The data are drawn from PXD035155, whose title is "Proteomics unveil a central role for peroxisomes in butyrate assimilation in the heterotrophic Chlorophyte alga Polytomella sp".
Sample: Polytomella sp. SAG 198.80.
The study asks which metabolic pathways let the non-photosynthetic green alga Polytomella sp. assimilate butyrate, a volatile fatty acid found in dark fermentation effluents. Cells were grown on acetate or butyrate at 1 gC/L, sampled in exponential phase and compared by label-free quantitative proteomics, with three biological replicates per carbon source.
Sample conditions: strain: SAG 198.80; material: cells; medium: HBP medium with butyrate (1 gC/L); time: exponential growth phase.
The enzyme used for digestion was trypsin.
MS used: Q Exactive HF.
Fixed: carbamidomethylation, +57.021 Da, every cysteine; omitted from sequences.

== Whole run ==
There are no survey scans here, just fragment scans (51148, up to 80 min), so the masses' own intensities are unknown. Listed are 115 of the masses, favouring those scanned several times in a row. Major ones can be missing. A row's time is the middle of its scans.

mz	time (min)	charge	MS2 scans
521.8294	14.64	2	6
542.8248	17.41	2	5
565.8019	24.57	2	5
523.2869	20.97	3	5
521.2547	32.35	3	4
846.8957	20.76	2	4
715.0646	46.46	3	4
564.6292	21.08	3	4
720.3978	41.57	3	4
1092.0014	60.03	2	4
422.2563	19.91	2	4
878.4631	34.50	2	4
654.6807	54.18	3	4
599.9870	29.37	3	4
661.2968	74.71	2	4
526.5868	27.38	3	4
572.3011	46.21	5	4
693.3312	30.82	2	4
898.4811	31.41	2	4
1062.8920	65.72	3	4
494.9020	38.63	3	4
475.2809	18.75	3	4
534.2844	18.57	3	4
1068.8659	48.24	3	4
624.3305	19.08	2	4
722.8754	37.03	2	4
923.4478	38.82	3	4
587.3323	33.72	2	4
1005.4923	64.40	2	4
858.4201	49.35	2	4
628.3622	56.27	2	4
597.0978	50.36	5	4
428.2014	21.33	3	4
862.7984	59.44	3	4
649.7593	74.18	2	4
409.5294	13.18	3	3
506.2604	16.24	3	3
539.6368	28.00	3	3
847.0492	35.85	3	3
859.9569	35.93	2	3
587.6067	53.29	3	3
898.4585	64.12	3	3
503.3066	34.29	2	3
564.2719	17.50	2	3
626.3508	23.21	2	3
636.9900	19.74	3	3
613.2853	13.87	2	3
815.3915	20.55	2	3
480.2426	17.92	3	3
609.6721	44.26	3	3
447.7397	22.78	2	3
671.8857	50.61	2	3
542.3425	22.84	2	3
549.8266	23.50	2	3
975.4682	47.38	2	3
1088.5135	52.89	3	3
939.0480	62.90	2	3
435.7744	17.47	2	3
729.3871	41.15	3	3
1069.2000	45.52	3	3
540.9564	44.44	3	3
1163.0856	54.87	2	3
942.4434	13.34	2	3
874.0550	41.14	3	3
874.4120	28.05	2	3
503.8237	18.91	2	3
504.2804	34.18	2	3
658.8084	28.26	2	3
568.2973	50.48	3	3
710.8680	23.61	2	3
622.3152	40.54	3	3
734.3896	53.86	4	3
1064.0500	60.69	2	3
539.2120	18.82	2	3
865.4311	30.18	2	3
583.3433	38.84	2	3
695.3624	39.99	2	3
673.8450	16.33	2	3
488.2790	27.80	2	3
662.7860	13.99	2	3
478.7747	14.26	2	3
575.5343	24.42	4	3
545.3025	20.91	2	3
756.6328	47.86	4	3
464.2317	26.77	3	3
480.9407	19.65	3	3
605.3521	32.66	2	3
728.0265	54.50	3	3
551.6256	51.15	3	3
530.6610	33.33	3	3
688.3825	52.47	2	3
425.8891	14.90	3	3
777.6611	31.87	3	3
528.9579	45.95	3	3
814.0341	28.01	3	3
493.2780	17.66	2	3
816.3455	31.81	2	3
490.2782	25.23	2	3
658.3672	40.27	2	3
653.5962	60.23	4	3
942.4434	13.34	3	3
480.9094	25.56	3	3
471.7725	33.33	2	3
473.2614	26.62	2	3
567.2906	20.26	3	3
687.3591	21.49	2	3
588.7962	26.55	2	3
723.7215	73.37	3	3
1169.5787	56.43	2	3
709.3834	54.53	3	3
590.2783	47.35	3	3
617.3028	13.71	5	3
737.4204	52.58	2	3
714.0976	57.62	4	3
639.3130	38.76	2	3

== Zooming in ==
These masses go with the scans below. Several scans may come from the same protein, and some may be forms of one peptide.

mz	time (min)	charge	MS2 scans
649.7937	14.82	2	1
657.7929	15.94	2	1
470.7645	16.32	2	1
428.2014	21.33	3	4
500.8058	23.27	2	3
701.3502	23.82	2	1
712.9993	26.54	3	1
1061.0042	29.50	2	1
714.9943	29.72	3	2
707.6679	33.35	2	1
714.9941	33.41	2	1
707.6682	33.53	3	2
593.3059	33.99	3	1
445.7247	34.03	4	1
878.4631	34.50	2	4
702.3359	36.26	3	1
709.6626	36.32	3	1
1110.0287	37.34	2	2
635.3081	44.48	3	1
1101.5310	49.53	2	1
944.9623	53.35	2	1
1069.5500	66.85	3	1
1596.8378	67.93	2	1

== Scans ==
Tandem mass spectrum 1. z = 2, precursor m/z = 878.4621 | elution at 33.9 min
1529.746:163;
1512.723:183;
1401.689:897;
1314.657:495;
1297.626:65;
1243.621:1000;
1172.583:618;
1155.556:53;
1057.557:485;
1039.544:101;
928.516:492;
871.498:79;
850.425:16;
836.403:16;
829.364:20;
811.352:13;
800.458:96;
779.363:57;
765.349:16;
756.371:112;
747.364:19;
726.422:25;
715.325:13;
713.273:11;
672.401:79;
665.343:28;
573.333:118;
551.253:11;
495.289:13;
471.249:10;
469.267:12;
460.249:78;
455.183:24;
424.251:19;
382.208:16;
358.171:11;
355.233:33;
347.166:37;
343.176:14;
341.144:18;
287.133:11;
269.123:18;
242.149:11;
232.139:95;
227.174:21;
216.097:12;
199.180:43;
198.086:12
Putative IDs:
1) LIQSAADEGAQVILDGR (99%)
Matched peaks: 198.086 [int(QS-H2O)], 199.180 [a2], 216.097 [int(QS)], 227.174 [b2], 232.139 [y2], 242.149 [int(IQ)], 269.123 [int(QSA-H2O)], 287.133 [int(QSA)], 347.166 [y3], 355.233 [b3], 358.171 [int(QSAA)], 424.251 [b4-H2O], 460.249 [y4], 495.289 [b5-H2O], 573.333 [y5], 672.401 [y6], 756.371 [y15-H2O^2+], 800.458 [y7], 871.498 [y8], 928.516 [y9], 1039.544 [y10-H2O], 1057.557 [y10], 1155.556 [y11-NH3], 1172.583 [y11], 1243.621 [y12], 1297.626 [y13-NH3], 1314.657 [y13], 1401.689 [y14], 1512.723 [y15-NH3], 1529.746 [y15]

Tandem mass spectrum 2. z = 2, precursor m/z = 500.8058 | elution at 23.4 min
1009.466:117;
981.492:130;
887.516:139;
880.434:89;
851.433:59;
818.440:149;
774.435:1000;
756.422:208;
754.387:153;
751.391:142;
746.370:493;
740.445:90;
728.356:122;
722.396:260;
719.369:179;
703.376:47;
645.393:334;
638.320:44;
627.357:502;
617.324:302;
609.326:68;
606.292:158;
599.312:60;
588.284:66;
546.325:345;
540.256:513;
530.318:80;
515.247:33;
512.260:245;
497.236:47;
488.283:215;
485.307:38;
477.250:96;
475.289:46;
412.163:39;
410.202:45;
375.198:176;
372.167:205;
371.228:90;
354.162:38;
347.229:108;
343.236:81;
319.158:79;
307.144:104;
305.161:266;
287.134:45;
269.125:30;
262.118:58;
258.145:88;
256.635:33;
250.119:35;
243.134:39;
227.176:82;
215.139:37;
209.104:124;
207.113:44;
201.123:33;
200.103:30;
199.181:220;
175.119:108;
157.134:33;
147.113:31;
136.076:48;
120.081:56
Putative IDs:
1) LLEVAQSLK (99%)
Matched peaks: 147.113 [y1], 199.181 [a2], 227.176 [b2], 269.125 [int(AQS-H2O)], 287.134 [int(AQS)], 347.229 [y3], 475.289 [y4], 546.325 [y5], 645.393 [y6], 756.422 [y7-H2O], 774.435 [y7], 887.516 [y8]
Probably co-isolated: YRGYPIEEIAER (3+), giving 175.119 [y1], 375.198 [y3], 488.283 [y4], 540.256 [b4], 617.324 [y5], 746.370 [y6]

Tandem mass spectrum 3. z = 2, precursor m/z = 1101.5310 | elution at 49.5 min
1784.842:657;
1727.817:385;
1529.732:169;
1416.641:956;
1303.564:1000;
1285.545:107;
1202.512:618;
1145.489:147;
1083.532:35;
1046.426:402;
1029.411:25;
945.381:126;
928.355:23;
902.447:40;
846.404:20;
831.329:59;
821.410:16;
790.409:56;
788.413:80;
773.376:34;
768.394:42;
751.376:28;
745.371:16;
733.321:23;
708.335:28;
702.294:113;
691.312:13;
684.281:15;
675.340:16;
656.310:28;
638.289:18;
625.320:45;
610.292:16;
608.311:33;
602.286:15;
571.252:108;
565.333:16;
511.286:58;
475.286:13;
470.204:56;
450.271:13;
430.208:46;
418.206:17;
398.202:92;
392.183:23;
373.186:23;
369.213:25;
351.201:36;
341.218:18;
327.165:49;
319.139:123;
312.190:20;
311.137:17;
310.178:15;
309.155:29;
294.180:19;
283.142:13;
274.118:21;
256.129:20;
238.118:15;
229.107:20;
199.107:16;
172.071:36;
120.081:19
Putative IDs:
1) GNFVGPTIITGVTNEMTCYK (99%)
Matched peaks: 120.081 [immonium F], 172.071 [b2], 199.107 [int(PT)], 238.118 [int(GPT-H2O)], 256.129 [int(GPT)], 294.180 [int(PTI-H2O)], 310.178 [y2], 312.190 [int(PTI)], 319.139 [b3], 369.213 [int(GPTI)], 418.206 [b4], 470.204 [y3], 571.252 [y4], 656.310 [b7-NH3], 684.281 [y5-H2O], 702.294 [y5], 768.394 [b8-H2O], 831.329 [y6], 928.355 [y7-NH3], 945.381 [y7], 1029.411 [y8-NH3], 1046.426 [y8], 1145.489 [y9], 1202.512 [y10], 1285.545 [y11-H2O], 1303.564 [y11], 1416.641 [y12], 1529.732 [y13], 1727.817 [y15], 1784.842 [y16]

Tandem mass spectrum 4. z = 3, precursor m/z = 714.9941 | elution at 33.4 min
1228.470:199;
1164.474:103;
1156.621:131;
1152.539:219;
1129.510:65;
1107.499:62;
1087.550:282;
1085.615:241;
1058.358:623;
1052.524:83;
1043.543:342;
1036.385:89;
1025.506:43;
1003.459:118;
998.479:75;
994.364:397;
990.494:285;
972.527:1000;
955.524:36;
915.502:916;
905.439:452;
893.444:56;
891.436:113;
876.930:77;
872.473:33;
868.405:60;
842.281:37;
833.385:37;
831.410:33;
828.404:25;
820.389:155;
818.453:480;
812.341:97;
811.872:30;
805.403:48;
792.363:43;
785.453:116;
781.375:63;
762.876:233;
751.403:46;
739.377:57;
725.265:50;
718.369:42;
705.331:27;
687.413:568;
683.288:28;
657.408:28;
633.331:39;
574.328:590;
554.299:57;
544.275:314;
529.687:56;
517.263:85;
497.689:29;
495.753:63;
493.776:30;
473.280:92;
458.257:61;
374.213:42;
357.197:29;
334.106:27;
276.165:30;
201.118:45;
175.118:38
Putative IDs:
1) M[+15.9949]GEGLDSNTDIGPMITVQAR with a sodium ion in place of a proton (+21.982 Da) (unlocalised) (90%)
Matched peaks: 175.118 [y1], 334.106 [b3], 374.213 [y3], 458.257 [y8^2+], 473.280 [y4], 574.328 [y5], 687.413 [y6], 762.876 [y14^2+], 811.872 [y15-NH3^2+], 818.453 [y7], 820.389 [y15^2+], 876.930 [y16^2+], 905.439 [y17^2+], 915.502 [y8], 972.527 [y9], 994.364 [b10-CH4SO], 998.479 [y19^2+], 1058.358 [b10], 1085.615 [y10], 1164.474 [b12-CH4SO], 1228.470 [b12]

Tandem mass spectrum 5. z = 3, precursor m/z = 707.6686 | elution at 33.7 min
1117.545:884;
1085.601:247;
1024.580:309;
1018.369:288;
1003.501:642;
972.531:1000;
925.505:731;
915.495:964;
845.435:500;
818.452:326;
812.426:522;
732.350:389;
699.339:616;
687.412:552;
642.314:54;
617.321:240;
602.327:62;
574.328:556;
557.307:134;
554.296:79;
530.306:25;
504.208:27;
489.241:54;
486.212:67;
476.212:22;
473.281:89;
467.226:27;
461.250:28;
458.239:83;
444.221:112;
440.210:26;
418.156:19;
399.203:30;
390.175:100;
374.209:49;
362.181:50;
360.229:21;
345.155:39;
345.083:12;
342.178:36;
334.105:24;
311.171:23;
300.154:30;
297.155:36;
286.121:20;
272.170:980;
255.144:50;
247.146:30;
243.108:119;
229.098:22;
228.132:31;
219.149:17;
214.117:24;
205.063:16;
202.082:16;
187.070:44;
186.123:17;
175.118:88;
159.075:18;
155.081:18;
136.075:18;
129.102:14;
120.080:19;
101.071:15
Compared with scan 4, the neutral mass is about 21.98 Da lighter. Shared peaks include that scan's y3, y4, y5, y6, y7, y8, y9 and y10.
Putative IDs:
1) M[+15.9949]GEGLDSNTDIGPMITVQAR (99%)
Matched peaks: 101.071 [immonium Q], 175.118 [y1], 205.063 [b2], 286.121 [int(GPM)], 300.154 [int(EGL)], 334.105 [b3], 374.209 [y3], 399.203 [int(IGPM)], 418.156 [int(DSNT)], 440.210 [b5-CH4SO], 473.281 [y4], 476.212 [a5], 504.208 [b5], 557.307 [y5-NH3], 574.328 [y5], 687.412 [y6], 818.452 [y7], 915.495 [y8], 972.531 [y9], 1018.369 [b10-H2O], 1085.601 [y10]

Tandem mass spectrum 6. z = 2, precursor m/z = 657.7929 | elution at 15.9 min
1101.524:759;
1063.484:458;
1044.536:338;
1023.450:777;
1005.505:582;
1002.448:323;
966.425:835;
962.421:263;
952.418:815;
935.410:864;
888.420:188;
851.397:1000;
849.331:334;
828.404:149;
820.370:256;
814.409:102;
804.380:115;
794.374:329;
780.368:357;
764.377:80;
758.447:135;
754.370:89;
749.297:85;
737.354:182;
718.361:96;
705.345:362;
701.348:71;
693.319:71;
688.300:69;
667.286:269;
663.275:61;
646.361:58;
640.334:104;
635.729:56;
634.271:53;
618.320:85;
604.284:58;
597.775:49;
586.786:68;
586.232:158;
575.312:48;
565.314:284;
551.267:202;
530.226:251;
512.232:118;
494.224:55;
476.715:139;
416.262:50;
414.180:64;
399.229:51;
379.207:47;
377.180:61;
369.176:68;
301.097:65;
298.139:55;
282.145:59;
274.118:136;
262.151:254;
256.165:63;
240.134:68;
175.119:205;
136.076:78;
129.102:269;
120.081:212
Putative IDs:
1) GSFAGDLHM[+31.9898]YGK (40%)
Matched peaks: 120.081 [immonium F], 129.102 [y1-H2O], 136.076 [immonium Y], 274.118 [b3-H2O], 414.180 [int(LHM[+31.9898])], 476.715 [y8^2+], 512.232 [y9^2+], 530.226 [y4], 667.286 [y5], 780.368 [y6], 952.418 [y8], 1023.450 [y9]

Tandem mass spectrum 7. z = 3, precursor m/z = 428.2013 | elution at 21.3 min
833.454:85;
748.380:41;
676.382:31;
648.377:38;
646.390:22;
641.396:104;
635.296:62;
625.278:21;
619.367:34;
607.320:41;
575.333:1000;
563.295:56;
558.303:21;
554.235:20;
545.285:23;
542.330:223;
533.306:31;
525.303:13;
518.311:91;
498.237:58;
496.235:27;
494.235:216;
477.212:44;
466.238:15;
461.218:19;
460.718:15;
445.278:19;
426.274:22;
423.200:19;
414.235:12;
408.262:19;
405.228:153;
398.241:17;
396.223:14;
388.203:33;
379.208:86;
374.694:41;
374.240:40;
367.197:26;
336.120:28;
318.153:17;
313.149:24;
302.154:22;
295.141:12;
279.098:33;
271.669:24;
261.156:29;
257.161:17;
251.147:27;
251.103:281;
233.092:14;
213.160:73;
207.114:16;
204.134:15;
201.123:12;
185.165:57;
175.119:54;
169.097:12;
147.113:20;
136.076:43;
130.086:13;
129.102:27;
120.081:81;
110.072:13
Putative IDs:
1) GSFAGDLHMYGK (90%)
Matched peaks: 110.072 [immonium H], 120.081 [immonium F], 129.102 [y1-H2O], 130.086 [y1-NH3], 136.076 [immonium Y], 147.113 [y1], 204.134 [y2], 318.153 [y5^2+], 367.197 [y3], 374.694 [y6^2+], 423.200 [y7-H2O^2+], 460.718 [y8^2+], 496.235 [y9^2+], 498.237 [y4], 635.296 [y5], 748.380 [y6]
Probably co-isolated: VLVPALNK (2+), giving 213.160 [b2], 261.156 [y2], 374.240 [y3], 445.278 [y4], 542.330 [y5], 641.396 [y6]

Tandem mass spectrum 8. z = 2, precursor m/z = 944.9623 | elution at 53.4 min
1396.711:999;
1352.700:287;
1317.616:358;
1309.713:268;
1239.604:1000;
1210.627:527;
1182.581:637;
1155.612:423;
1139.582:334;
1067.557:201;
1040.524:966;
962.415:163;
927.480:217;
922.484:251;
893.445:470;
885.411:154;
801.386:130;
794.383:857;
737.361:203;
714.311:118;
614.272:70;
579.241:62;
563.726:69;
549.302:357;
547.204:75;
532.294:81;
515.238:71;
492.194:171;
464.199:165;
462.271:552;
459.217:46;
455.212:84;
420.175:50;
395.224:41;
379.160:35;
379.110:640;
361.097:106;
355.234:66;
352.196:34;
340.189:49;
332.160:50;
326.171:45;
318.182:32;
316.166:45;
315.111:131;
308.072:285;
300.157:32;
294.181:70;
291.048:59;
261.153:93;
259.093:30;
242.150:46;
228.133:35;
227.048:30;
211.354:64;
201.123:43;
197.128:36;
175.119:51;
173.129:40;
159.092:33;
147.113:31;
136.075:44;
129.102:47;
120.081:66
Putative IDs:
1) CM[+15.9949]AISVAVFVGGMSPAFK via the M+1 peak (99%)
Matched peaks: 120.081 [immonium F], 129.102 [y1-H2O], 147.113 [y1], 173.129 [int(IS-CO)], 201.123 [int(IS)], 294.181 [y2], 308.072 [b2], 315.111 [b3-CH4SO], 316.166 [int(PAF)], 318.182 [int(AVF)], 332.160 [int(M[+15.9949]AI)], 361.097 [b3-H2O], 379.110 [b3], 462.271 [y4], 464.199 [a4], 492.194 [b4], 549.302 [y5], 737.361 [y7], 794.383 [y8], 893.445 [y9], 1040.524 [y10], 1139.582 [y11], 1210.627 [y12], 1309.713 [y13], 1396.711 [y14]

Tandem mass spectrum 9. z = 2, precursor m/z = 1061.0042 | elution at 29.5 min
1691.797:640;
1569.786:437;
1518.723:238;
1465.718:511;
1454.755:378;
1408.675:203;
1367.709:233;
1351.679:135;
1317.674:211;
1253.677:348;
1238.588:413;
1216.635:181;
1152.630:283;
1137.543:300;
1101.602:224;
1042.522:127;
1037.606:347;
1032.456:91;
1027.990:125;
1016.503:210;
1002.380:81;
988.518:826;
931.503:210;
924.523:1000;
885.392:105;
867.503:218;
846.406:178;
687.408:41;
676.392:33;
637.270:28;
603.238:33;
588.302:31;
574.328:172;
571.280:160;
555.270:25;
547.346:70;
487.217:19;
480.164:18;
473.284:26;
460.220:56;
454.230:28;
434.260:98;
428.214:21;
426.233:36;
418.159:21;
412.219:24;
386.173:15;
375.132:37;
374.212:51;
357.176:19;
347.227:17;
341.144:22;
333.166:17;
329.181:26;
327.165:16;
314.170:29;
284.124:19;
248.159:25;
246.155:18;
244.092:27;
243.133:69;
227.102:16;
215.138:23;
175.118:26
The same neutral mass as scan 5, at another charge, but 4 min earlier. A modification may sit on another residue here, which would move the fragments between the two sites. The peaks in common include that scan's y1, y3, y4, y5 and y6.
Putative IDs:
1) MGEGLDSNTDIGPM[+15.9949]ITVQAR (99%)
Matched peaks: 175.118 [y1], 244.092 [int(GEG)], 246.155 [y2], 329.181 [int(TVQ)], 357.176 [int(GEGL)], 374.212 [y3], 375.132 [b4], 473.284 [y4], 574.328 [y5], 603.238 [b6], 687.408 [y6], 867.503 [y8-CH4SO], 924.523 [y9-CH4SO], 931.503 [y8], 988.518 [y9], 1002.380 [b10-H2O], 1037.606 [y10-CH4SO], 1101.602 [y10], 1152.630 [y11-CH4SO], 1216.635 [y11], 1253.677 [y12-CH4SO], 1317.674 [y12], 1454.755 [y14-CH4SO], 1569.786 [y15-CH4SO]

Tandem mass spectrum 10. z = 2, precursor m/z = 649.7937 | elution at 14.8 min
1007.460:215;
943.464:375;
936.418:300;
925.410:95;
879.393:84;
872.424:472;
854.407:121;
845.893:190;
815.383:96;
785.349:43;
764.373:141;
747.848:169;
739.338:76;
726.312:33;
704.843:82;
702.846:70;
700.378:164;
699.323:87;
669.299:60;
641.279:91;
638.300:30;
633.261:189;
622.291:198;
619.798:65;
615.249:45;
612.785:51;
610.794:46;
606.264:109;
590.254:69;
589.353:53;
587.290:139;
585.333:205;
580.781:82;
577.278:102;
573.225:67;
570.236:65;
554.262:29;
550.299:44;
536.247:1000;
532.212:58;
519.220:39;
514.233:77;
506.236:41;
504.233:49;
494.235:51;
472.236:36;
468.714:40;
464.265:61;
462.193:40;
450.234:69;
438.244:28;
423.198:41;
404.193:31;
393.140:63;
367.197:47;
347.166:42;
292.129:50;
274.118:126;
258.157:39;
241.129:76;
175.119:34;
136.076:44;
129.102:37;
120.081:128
Relative to scan 7, this peptide measures about 15.99 Da heavier. Recurring here: scan 7's y3. Moved by the same mass, divided by the ion's charge: scan 7's y4 to 514.233, y6 to 764.373, y8^2+ to 468.714, y9^2+ to 504.233.
Putative IDs:
1) GSFAGDLHM[+15.9949]YGK (99%)
Matched peaks: 120.081 [immonium F], 129.102 [y1-H2O], 136.076 [immonium Y], 274.118 [b3-H2O], 292.129 [b3], 367.197 [y3], 423.198 [int(GDLH)], 450.234 [y4-CH4SO], 468.714 [y8^2+], 472.236 [y9-CH4SO^2+], 504.233 [y9^2+], 514.233 [y4], 587.290 [y5-CH4SO], 641.279 [parent-NH3^2+], 700.378 [y6-CH4SO], 764.373 [y6], 785.349 [b8], 872.424 [y8-CH4SO], 879.393 [y7], 936.418 [y8], 943.464 [y9-CH4SO], 1007.460 [y9]

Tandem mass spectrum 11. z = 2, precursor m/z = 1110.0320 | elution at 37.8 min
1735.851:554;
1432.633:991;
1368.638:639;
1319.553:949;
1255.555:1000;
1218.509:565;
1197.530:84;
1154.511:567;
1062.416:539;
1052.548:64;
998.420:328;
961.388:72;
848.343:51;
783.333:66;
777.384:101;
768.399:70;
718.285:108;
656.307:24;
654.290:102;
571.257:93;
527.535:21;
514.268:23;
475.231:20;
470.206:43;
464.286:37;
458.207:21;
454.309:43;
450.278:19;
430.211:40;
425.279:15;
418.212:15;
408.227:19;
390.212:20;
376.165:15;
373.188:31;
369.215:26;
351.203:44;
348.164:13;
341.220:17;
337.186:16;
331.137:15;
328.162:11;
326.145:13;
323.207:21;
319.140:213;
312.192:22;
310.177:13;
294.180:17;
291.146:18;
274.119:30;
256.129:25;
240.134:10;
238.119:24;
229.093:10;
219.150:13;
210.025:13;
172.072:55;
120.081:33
Putative IDs:
1) GNFVGPTIITGVTNEM[+15.9949]TCYK via the M+1 peak (99%)
Matched peaks: 120.081 [immonium F], 172.072 [b2], 238.119 [int(GPT-H2O)], 256.129 [int(GPT)], 291.146 [a3], 294.180 [int(PTI-H2O)], 310.177 [y2], 312.192 [int(PTI)], 319.140 [b3], 369.215 [int(GPTI)], 390.212 [a4], 418.212 [b4], 425.279 [int(PTII)], 458.207 [b5-NH3], 470.206 [y3], 475.231 [b5], 571.257 [y4], 654.290 [y5-CH4SO], 656.307 [b7-NH3], 718.285 [y5], 768.399 [b8-H2O], 783.333 [y6-CH4SO], 961.388 [y7], 998.420 [y8-CH4SO], 1062.416 [y8], 1154.511 [y10-CH4SO], 1218.509 [y10], 1255.555 [y11-CH4SO], 1319.553 [y11], 1368.638 [y12-CH4SO], 1432.633 [y12]

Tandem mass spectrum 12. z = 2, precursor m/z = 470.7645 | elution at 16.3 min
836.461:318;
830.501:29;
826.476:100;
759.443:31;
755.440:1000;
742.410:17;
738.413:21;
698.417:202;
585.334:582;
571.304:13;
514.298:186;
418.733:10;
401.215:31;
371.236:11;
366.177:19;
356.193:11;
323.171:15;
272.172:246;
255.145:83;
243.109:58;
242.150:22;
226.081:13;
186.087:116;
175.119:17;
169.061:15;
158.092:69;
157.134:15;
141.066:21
Putative IDs:
1) NAGLALEPR (99%)
Matched peaks: 158.092 [a2], 169.061 [b2-NH3], 175.119 [y1], 186.087 [b2], 226.081 [b3-NH3], 242.150 [int(AGL)], 243.109 [b3], 255.145 [y2-NH3], 272.172 [y2], 356.193 [b4], 401.215 [y3], 514.298 [y4], 585.334 [y5], 698.417 [y6], 738.413 [y7-NH3], 755.440 [y7], 826.476 [y8]

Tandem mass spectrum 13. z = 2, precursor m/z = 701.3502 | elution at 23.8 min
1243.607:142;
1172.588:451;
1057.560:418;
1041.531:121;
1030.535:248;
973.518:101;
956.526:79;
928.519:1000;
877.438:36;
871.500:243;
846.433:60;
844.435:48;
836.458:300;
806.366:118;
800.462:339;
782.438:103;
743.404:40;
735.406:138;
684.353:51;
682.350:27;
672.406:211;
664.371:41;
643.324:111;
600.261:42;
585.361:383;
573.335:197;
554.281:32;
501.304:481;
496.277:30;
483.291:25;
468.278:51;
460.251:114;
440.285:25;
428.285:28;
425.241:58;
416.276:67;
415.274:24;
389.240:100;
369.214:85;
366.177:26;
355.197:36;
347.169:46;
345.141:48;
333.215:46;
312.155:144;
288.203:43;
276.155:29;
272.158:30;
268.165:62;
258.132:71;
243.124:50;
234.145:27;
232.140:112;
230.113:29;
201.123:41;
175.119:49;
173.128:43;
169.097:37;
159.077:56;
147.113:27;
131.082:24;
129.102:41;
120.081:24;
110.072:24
Against scan 1, the neutral mass is about 354.22 Da lighter. Recurring here: scan 1's y4, y5, y6, y7, y8, y9, y10 and y11.
Putative IDs:
1) SAADEGAQVILDGR (99%)
Matched peaks: 131.082 [a2], 159.077 [b2], 175.119 [y1], 230.113 [b3], 232.140 [y2], 345.141 [b4], 347.169 [y3], 460.251 [y4], 573.335 [y5], 672.406 [y6], 800.462 [y7], 871.500 [y8], 928.519 [y9], 1057.560 [y10], 1172.588 [y11]

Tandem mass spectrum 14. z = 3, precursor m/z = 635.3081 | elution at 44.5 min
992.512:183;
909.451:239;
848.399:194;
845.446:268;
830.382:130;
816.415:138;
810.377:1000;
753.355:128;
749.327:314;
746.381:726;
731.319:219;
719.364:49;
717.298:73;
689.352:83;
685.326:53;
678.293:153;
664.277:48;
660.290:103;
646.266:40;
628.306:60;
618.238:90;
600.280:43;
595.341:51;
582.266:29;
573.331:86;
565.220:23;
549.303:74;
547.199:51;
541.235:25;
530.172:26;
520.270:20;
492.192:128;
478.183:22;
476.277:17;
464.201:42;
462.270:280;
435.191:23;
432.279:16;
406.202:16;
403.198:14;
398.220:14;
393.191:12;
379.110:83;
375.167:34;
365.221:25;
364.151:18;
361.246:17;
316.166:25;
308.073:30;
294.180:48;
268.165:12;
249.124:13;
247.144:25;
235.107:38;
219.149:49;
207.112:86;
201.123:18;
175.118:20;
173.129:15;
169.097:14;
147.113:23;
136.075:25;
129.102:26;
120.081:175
Putative IDs:
1) CM[+15.9949]AISVAVFVGGM[+15.9949]SPAFK (99%)
Matched peaks: 120.081 [immonium F], 129.102 [y1-H2O], 147.113 [y1], 169.097 [int(PA)], 173.129 [int(IS-CO)], 201.123 [int(IS)], 219.149 [int(VF-CO)], 247.144 [int(VF)], 294.180 [y2], 308.073 [b2], 316.166 [int(PAF)], 365.221 [y3], 379.110 [b3], 403.198 [int(SPAF)], 462.270 [y4], 464.201 [a4], 492.192 [b4], 549.303 [y5], 660.290 [b6-H2O], 678.293 [b6], 731.319 [b7-H2O], 746.381 [y8-CH4SO], 749.327 [b7], 753.355 [y7], 810.377 [y8], 830.382 [b8-H2O], 845.446 [y9-CH4SO], 848.399 [b8], 909.451 [y9], 992.512 [y10-CH4SO]

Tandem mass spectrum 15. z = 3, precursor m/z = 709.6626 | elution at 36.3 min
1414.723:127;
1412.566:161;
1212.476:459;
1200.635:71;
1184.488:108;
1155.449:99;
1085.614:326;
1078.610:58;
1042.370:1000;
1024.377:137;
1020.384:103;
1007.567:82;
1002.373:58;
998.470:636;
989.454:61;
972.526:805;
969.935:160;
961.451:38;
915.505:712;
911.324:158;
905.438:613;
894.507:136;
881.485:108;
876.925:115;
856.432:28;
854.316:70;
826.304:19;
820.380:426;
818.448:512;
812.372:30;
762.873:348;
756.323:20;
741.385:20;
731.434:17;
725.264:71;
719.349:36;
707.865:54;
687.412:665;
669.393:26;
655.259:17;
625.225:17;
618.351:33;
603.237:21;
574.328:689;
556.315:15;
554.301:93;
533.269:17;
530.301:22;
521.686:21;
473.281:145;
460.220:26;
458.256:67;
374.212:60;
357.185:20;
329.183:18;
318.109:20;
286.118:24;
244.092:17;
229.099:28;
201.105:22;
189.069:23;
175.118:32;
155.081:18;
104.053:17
Putative IDs: unassigned

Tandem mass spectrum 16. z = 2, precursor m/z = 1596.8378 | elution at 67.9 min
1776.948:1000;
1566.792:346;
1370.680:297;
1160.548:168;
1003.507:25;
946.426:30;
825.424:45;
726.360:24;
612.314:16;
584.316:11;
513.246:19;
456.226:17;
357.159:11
Putative IDs:
1) FELEAPAGMVGVNVPIPVPLPYFSFTGWR via the M+2 peak (55%)
Matched peaks: 357.159 [int(PAGM)], 456.226 [int(PAGMV)], 513.246 [int(PAGMVG)], 946.426 [b9], 1160.548 [y9], 1370.680 [y11], 1566.792 [y13], 1776.948 [y15]

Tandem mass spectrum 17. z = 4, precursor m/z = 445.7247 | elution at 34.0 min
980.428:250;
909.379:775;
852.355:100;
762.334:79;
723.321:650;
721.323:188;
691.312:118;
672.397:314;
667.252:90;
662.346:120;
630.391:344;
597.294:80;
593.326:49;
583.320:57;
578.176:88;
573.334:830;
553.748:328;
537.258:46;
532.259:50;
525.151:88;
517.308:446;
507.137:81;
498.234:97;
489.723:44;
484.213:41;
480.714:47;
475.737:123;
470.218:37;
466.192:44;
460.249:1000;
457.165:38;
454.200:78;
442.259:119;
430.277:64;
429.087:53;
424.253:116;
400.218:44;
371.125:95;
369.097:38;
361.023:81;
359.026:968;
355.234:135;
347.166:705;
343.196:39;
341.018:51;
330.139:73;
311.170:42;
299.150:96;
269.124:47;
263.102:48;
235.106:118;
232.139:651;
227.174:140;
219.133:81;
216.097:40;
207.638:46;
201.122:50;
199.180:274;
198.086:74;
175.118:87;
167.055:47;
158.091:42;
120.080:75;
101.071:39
Against scan 1, the neutral mass is about 23.96 Da heavier. Recurring here: scan 1's b2, b3, y2, y3, y4, y5 and y6.
Putative IDs:
1) LIQSAADEGAQVILDGR, carrying an aluminium ion in place of three protons (+23.958 Da) at an undetermined site (90%)
Matched peaks: 101.071 [immonium Q], 158.091 [y1-NH3], 175.118 [y1], 198.086 [int(QS-H2O)], 199.180 [a2], 216.097 [int(QS)], 227.174 [b2], 232.139 [y2], 330.139 [y3-NH3], 347.166 [y3], 355.234 [b3], 369.097 [int(SAAD[+23.9581])], 400.218 [int(IQSA)], 424.253 [b4-H2O], 442.259 [b4], 460.249 [y4], 573.334 [y5], 672.397 [y6], 723.321 [b7], 852.355 [b8], 909.379 [b9], 980.428 [b10]

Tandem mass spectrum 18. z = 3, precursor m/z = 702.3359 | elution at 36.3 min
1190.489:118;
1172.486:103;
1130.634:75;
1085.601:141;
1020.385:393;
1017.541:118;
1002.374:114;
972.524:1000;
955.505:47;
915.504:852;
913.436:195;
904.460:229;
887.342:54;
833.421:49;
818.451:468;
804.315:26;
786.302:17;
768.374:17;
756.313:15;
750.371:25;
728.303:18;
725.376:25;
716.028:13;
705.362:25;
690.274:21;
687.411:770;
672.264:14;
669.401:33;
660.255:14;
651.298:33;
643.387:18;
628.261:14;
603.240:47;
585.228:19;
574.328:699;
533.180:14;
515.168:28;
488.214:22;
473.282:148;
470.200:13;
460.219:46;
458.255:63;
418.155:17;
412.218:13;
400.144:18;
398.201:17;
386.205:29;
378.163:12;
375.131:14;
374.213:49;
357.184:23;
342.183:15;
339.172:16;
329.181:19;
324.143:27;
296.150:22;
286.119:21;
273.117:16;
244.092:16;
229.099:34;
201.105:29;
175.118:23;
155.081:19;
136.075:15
Against scan 5, the neutral mass is about 16.00 Da lighter. Recurring here: scan 5's y3, y4, y5, y6, y7, y8, y9 and y10. Shifted by that mass: scan 5's b5 to 488.214.
Putative IDs:
1) MGEGLDSNTDIGPMITVQAR (99%)
Matched peaks: 155.081 [int(GP)], 175.118 [y1], 201.105 [int(PM-CO)], 229.099 [int(PM)], 244.092 [int(GEG)], 286.119 [int(GPM)], 329.181 [int(TVQ)], 342.183 [int(PMI)], 357.184 [y3-NH3], 374.213 [y3], 375.131 [b4], 418.155 [int(DSNT)], 458.255 [y8^2+], 460.219 [a5], 470.200 [b5-H2O], 473.282 [y4], 488.214 [b5], 574.328 [y5], 585.228 [b6-H2O], 603.240 [b6], 669.401 [y6-H2O], 672.264 [b7-H2O], 687.411 [y6], 690.274 [b7], 786.302 [b8-H2O], 804.315 [b8], 818.451 [y7], 887.342 [b9-H2O], 915.504 [y8], 955.505 [y9-NH3], 972.524 [y9], 1002.374 [b10-H2O], 1020.385 [b10], 1085.601 [y10], 1172.486 [b12-H2O], 1190.489 [b12]

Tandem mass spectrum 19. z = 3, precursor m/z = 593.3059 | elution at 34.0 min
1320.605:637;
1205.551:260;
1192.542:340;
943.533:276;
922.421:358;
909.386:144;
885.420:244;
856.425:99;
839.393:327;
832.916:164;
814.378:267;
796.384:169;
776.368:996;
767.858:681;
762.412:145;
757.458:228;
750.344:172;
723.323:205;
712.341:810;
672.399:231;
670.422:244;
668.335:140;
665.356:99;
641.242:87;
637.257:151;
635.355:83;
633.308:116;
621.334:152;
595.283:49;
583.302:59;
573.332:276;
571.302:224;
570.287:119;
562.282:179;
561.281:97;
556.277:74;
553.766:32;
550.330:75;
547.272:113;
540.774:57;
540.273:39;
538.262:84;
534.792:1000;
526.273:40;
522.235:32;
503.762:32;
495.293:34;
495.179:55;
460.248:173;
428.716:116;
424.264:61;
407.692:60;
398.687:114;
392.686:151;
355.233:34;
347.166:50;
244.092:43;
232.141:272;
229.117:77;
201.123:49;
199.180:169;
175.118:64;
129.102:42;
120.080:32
Compared with scan 1, this peptide measures about 21.99 Da heavier. Recurring here: that scan's b3, y2, y3, y4, y5 and y6.
Putative IDs:
1) LIQSAADEGAQVILDGR with a sodium ion in place of a proton (+21.982 Da) (unlocalised) (90%)
Matched peaks: 175.118 [y1], 199.180 [a2], 232.141 [y2], 347.166 [y3], 355.233 [b3], 460.248 [y4], 495.293 [b5-H2O], 540.273 [y10^2+], 573.332 [y5], 633.308 [y12^2+], 672.399 [y6], 712.341 [y14^2+], 767.858 [y15-NH3^2+], 776.368 [y15^2+], 832.916 [y16^2+]

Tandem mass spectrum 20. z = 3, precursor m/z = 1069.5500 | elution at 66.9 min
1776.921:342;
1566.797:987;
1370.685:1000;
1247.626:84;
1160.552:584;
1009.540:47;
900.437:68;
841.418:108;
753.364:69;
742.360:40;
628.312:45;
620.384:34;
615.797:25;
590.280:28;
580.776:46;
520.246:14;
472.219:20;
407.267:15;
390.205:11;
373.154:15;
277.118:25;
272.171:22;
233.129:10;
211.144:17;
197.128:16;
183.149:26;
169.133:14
Putative IDs:
1) FELEAPAGM[+15.9949]VGVNVPIPVPLPYFSFTGWR (90%)
Matched peaks: 169.133 [int(VP-CO)], 183.149 [int(PI-CO)], 197.128 [int(VP)], 211.144 [int(PI)], 277.118 [b2], 373.154 [int(PAGM[+15.9949])], 390.205 [b3], 407.267 [int(VPIP)], 472.219 [int(PAGM[+15.9949]V)], 580.776 [y9^2+], 590.280 [b5], 628.312 [y10-H2O^2+], 753.364 [y6], 900.437 [y7], 1160.552 [y9], 1370.685 [y11], 1566.797 [y13], 1776.921 [y15]

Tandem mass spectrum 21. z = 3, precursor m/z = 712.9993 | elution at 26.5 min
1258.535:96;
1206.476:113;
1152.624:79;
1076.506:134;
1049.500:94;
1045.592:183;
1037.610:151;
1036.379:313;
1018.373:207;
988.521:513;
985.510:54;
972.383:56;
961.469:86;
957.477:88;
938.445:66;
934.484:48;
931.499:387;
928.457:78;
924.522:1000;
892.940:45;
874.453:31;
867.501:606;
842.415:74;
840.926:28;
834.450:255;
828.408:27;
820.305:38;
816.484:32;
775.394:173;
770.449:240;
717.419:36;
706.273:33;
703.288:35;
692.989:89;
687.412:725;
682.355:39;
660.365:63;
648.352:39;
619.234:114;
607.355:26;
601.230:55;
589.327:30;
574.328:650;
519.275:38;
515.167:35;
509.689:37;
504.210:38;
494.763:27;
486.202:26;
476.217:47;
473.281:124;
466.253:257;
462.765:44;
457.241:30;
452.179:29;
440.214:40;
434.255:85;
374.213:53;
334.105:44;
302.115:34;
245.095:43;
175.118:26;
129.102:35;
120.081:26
Against scan 9, the neutral mass is about 15.98 Da heavier. Shared peaks include that scan's y1, y3, y4, y5, y6, y8 and y9. Moved by the same mass: scan 9's b6 to 619.234.
Putative IDs:
1) M[+15.9949]GEGLDSNTDIGPM[+15.9949]ITVQAR (99%)
Matched peaks: 175.118 [y1], 245.095 [int(PM[+15.9949])], 302.115 [int(GPM[+15.9949])], 334.105 [b3], 374.213 [y3], 434.255 [y8-CH4SO^2+], 440.214 [b5-CH4SO], 462.765 [y9-CH4SO^2+], 466.253 [y8^2+], 473.281 [y4], 476.217 [a5], 486.202 [b5-H2O], 494.763 [y9^2+], 504.210 [b5], 574.328 [y5], 601.230 [b6-H2O], 619.234 [b6], 687.412 [y6], 706.273 [b7], 770.449 [y7-CH4SO], 820.305 [b8], 834.450 [y7], 867.501 [y8-CH4SO], 924.522 [y9-CH4SO], 931.499 [y8], 972.383 [b10-CH4SO], 988.521 [y9], 1018.373 [b10-H2O], 1036.379 [b10], 1037.610 [y10-CH4SO]

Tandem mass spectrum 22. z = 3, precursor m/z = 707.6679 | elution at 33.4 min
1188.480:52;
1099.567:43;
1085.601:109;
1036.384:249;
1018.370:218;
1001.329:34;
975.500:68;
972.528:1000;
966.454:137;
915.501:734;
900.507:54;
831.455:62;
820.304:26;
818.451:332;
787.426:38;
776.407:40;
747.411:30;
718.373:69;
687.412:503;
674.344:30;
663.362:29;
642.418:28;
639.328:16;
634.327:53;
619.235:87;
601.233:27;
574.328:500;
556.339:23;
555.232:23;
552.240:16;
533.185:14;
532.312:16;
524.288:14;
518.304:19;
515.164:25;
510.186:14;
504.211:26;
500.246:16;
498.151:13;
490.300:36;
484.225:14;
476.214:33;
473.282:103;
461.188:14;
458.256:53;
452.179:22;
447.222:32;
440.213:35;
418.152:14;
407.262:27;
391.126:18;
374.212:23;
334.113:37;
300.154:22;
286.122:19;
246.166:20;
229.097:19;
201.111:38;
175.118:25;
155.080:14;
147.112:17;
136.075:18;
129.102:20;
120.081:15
Same precursor as scan 5 and at about the same time. Shared peaks include that scan's y3, y4, y5, y6, y7, y8, y9 and y10.
Putative IDs:
1) M[+15.9949]GEGLDSNTDIGPMITVQAR (99%)
Matched peaks: 155.080 [int(GP)], 175.118 [y1], 229.097 [int(PM)], 286.122 [int(GPM)], 300.154 [int(EGL)], 374.212 [y3], 391.126 [b4], 418.152 [int(DSNT)], 440.213 [b5-CH4SO], 458.256 [y8^2+], 473.282 [y4], 476.214 [a5], 504.211 [b5], 574.328 [y5], 601.233 [b6-H2O], 619.235 [b6], 687.412 [y6], 818.451 [y7], 820.304 [b8], 915.501 [y8], 972.528 [y9], 1018.370 [b10-H2O], 1036.384 [b10], 1085.601 [y10], 1188.480 [b12-H2O]

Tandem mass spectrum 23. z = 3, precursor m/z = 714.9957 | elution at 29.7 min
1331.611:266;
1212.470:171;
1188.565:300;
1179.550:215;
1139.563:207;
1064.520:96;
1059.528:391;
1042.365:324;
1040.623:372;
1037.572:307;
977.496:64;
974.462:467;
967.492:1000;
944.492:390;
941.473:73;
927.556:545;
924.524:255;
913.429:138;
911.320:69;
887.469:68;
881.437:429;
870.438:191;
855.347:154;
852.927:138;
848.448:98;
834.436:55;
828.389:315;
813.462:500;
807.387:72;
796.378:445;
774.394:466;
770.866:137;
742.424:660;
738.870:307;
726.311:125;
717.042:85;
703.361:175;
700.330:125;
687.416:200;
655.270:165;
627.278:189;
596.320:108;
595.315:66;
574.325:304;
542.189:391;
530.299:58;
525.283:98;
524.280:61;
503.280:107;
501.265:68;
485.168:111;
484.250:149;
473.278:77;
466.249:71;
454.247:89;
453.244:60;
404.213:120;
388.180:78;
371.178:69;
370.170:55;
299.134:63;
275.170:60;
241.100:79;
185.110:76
Putative IDs:
1) MGEGLDSNTDIGPM[+15.9949]ITVQAR with a sodium ion in place of a proton (+21.982 Da) (unlocalised) (40%)
Matched peaks: 466.249 [y8^2+], 473.278 [y4], 574.325 [y5], 738.870 [y14-CH4SO^2+], 770.866 [y14^2+], 834.436 [y7], 881.437 [y17-CH4SO^2+], 913.429 [y17^2+], 1042.365 [b10], 1212.470 [b12]

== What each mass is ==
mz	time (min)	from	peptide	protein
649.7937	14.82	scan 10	GSFAGDLHM[+15.9949]YGK	methylmalonate-semialdehyde dehydrogenase (CoA acylating) (A0A7S0UIT6)
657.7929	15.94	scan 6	GSFAGDLHM[+31.9898]YGK (only a guess)	methylmalonate-semialdehyde dehydrogenase (CoA acylating) (A0A7S0UIT6), if the peptide is right
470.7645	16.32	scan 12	NAGLALEPR	methylmalonate-semialdehyde dehydrogenase (CoA acylating) (A0A7S0UIT6)
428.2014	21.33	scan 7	GSFAGDLHMYGK	methylmalonate-semialdehyde dehydrogenase (CoA acylating) (A0A7S0UIT6)
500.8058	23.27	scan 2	LLEVAQSLK	methylmalonate-semialdehyde dehydrogenase (CoA acylating) (A0A7S0UIT6)
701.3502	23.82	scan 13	SAADEGAQVILDGR	methylmalonate-semialdehyde dehydrogenase (CoA acylating) (A0A7S0UIT6)
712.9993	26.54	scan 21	M[+15.9949]GEGLDSNTDIGPM[+15.9949]ITVQAR	methylmalonate-semialdehyde dehydrogenase (CoA acylating) (A0A7S0UIT6)
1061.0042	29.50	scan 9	MGEGLDSNTDIGPM[+15.9949]ITVQAR	methylmalonate-semialdehyde dehydrogenase (CoA acylating) (A0A7S0UIT6)
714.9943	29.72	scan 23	MGEGLDSNTDIGPM[+15.9949]ITVQAR, carrying a sodium ion in place of a proton (+21.982 Da) at an undetermined site (only a guess)	methylmalonate-semialdehyde dehydrogenase (CoA acylating) (A0A7S0UIT6), if the peptide is right
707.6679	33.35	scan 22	M[+15.9949]GEGLDSNTDIGPMITVQAR	methylmalonate-semialdehyde dehydrogenase (CoA acylating) (A0A7S0UIT6)
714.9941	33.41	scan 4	M[+15.9949]GEGLDSNTDIGPMITVQAR + a sodium ion in place of a proton (+21.982 Da) (site open)	methylmalonate-semialdehyde dehydrogenase (CoA acylating) (A0A7S0UIT6)
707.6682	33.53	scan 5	M[+15.9949]GEGLDSNTDIGPMITVQAR	methylmalonate-semialdehyde dehydrogenase (CoA acylating) (A0A7S0UIT6)
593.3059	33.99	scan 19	LIQSAADEGAQVILDGR, carrying a sodium ion in place of a proton (+21.982 Da) at an undetermined site	methylmalonate-semialdehyde dehydrogenase (CoA acylating) (A0A7S0UIT6)
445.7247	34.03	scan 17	LIQSAADEGAQVILDGR with an aluminium ion in place of three protons (+23.958 Da) (unlocalised)	methylmalonate-semialdehyde dehydrogenase (CoA acylating) (A0A7S0UIT6)
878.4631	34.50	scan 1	LIQSAADEGAQVILDGR	methylmalonate-semialdehyde dehydrogenase (CoA acylating) (A0A7S0UIT6)
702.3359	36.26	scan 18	MGEGLDSNTDIGPMITVQAR	methylmalonate-semialdehyde dehydrogenase (CoA acylating) (A0A7S0UIT6)
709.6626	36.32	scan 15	no label	-
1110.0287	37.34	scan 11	GNFVGPTIITGVTNEM[+15.9949]TCYK via the M+1 peak	methylmalonate-semialdehyde dehydrogenase (CoA acylating) (A0A7S0UIT6)
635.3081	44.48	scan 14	CM[+15.9949]AISVAVFVGGM[+15.9949]SPAFK	methylmalonate-semialdehyde dehydrogenase (CoA acylating) (A0A7S0UIT6)
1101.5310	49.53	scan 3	GNFVGPTIITGVTNEMTCYK	methylmalonate-semialdehyde dehydrogenase (CoA acylating) (A0A7S0UIT6)
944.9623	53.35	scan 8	CM[+15.9949]AISVAVFVGGMSPAFK via the M+1 peak	methylmalonate-semialdehyde dehydrogenase (CoA acylating) (A0A7S0UIT6)
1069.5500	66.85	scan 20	FELEAPAGM[+15.9949]VGVNVPIPVPLPYFSFTGWR	methylmalonate-semialdehyde dehydrogenase (CoA acylating) (A0A7S0UIT6)
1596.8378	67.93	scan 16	FELEAPAGMVGVNVPIPVPLPYFSFTGWR via the M+2 peak (uncertain)	methylmalonate-semialdehyde dehydrogenase (CoA acylating) (A0A7S0UIT6), if the peptide is right

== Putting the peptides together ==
- Scans 1, 2, 3, 4, 5, 7, 8, 9, 10, 11, 12, 13, 14, 17, 18, 19, 20, 21 and 22: 9 peptides of methylmalonate-semialdehyde dehydrogenase (CoA acylating) (PPAR00522_LOCUS416, A0A7S0UIT6, Polytomella parva). These scans cover residues 326-343, 346-374, 380-405, 409-428 and 473-513 of its 574 residues. Scans 6, 16 and 23 may belong here too.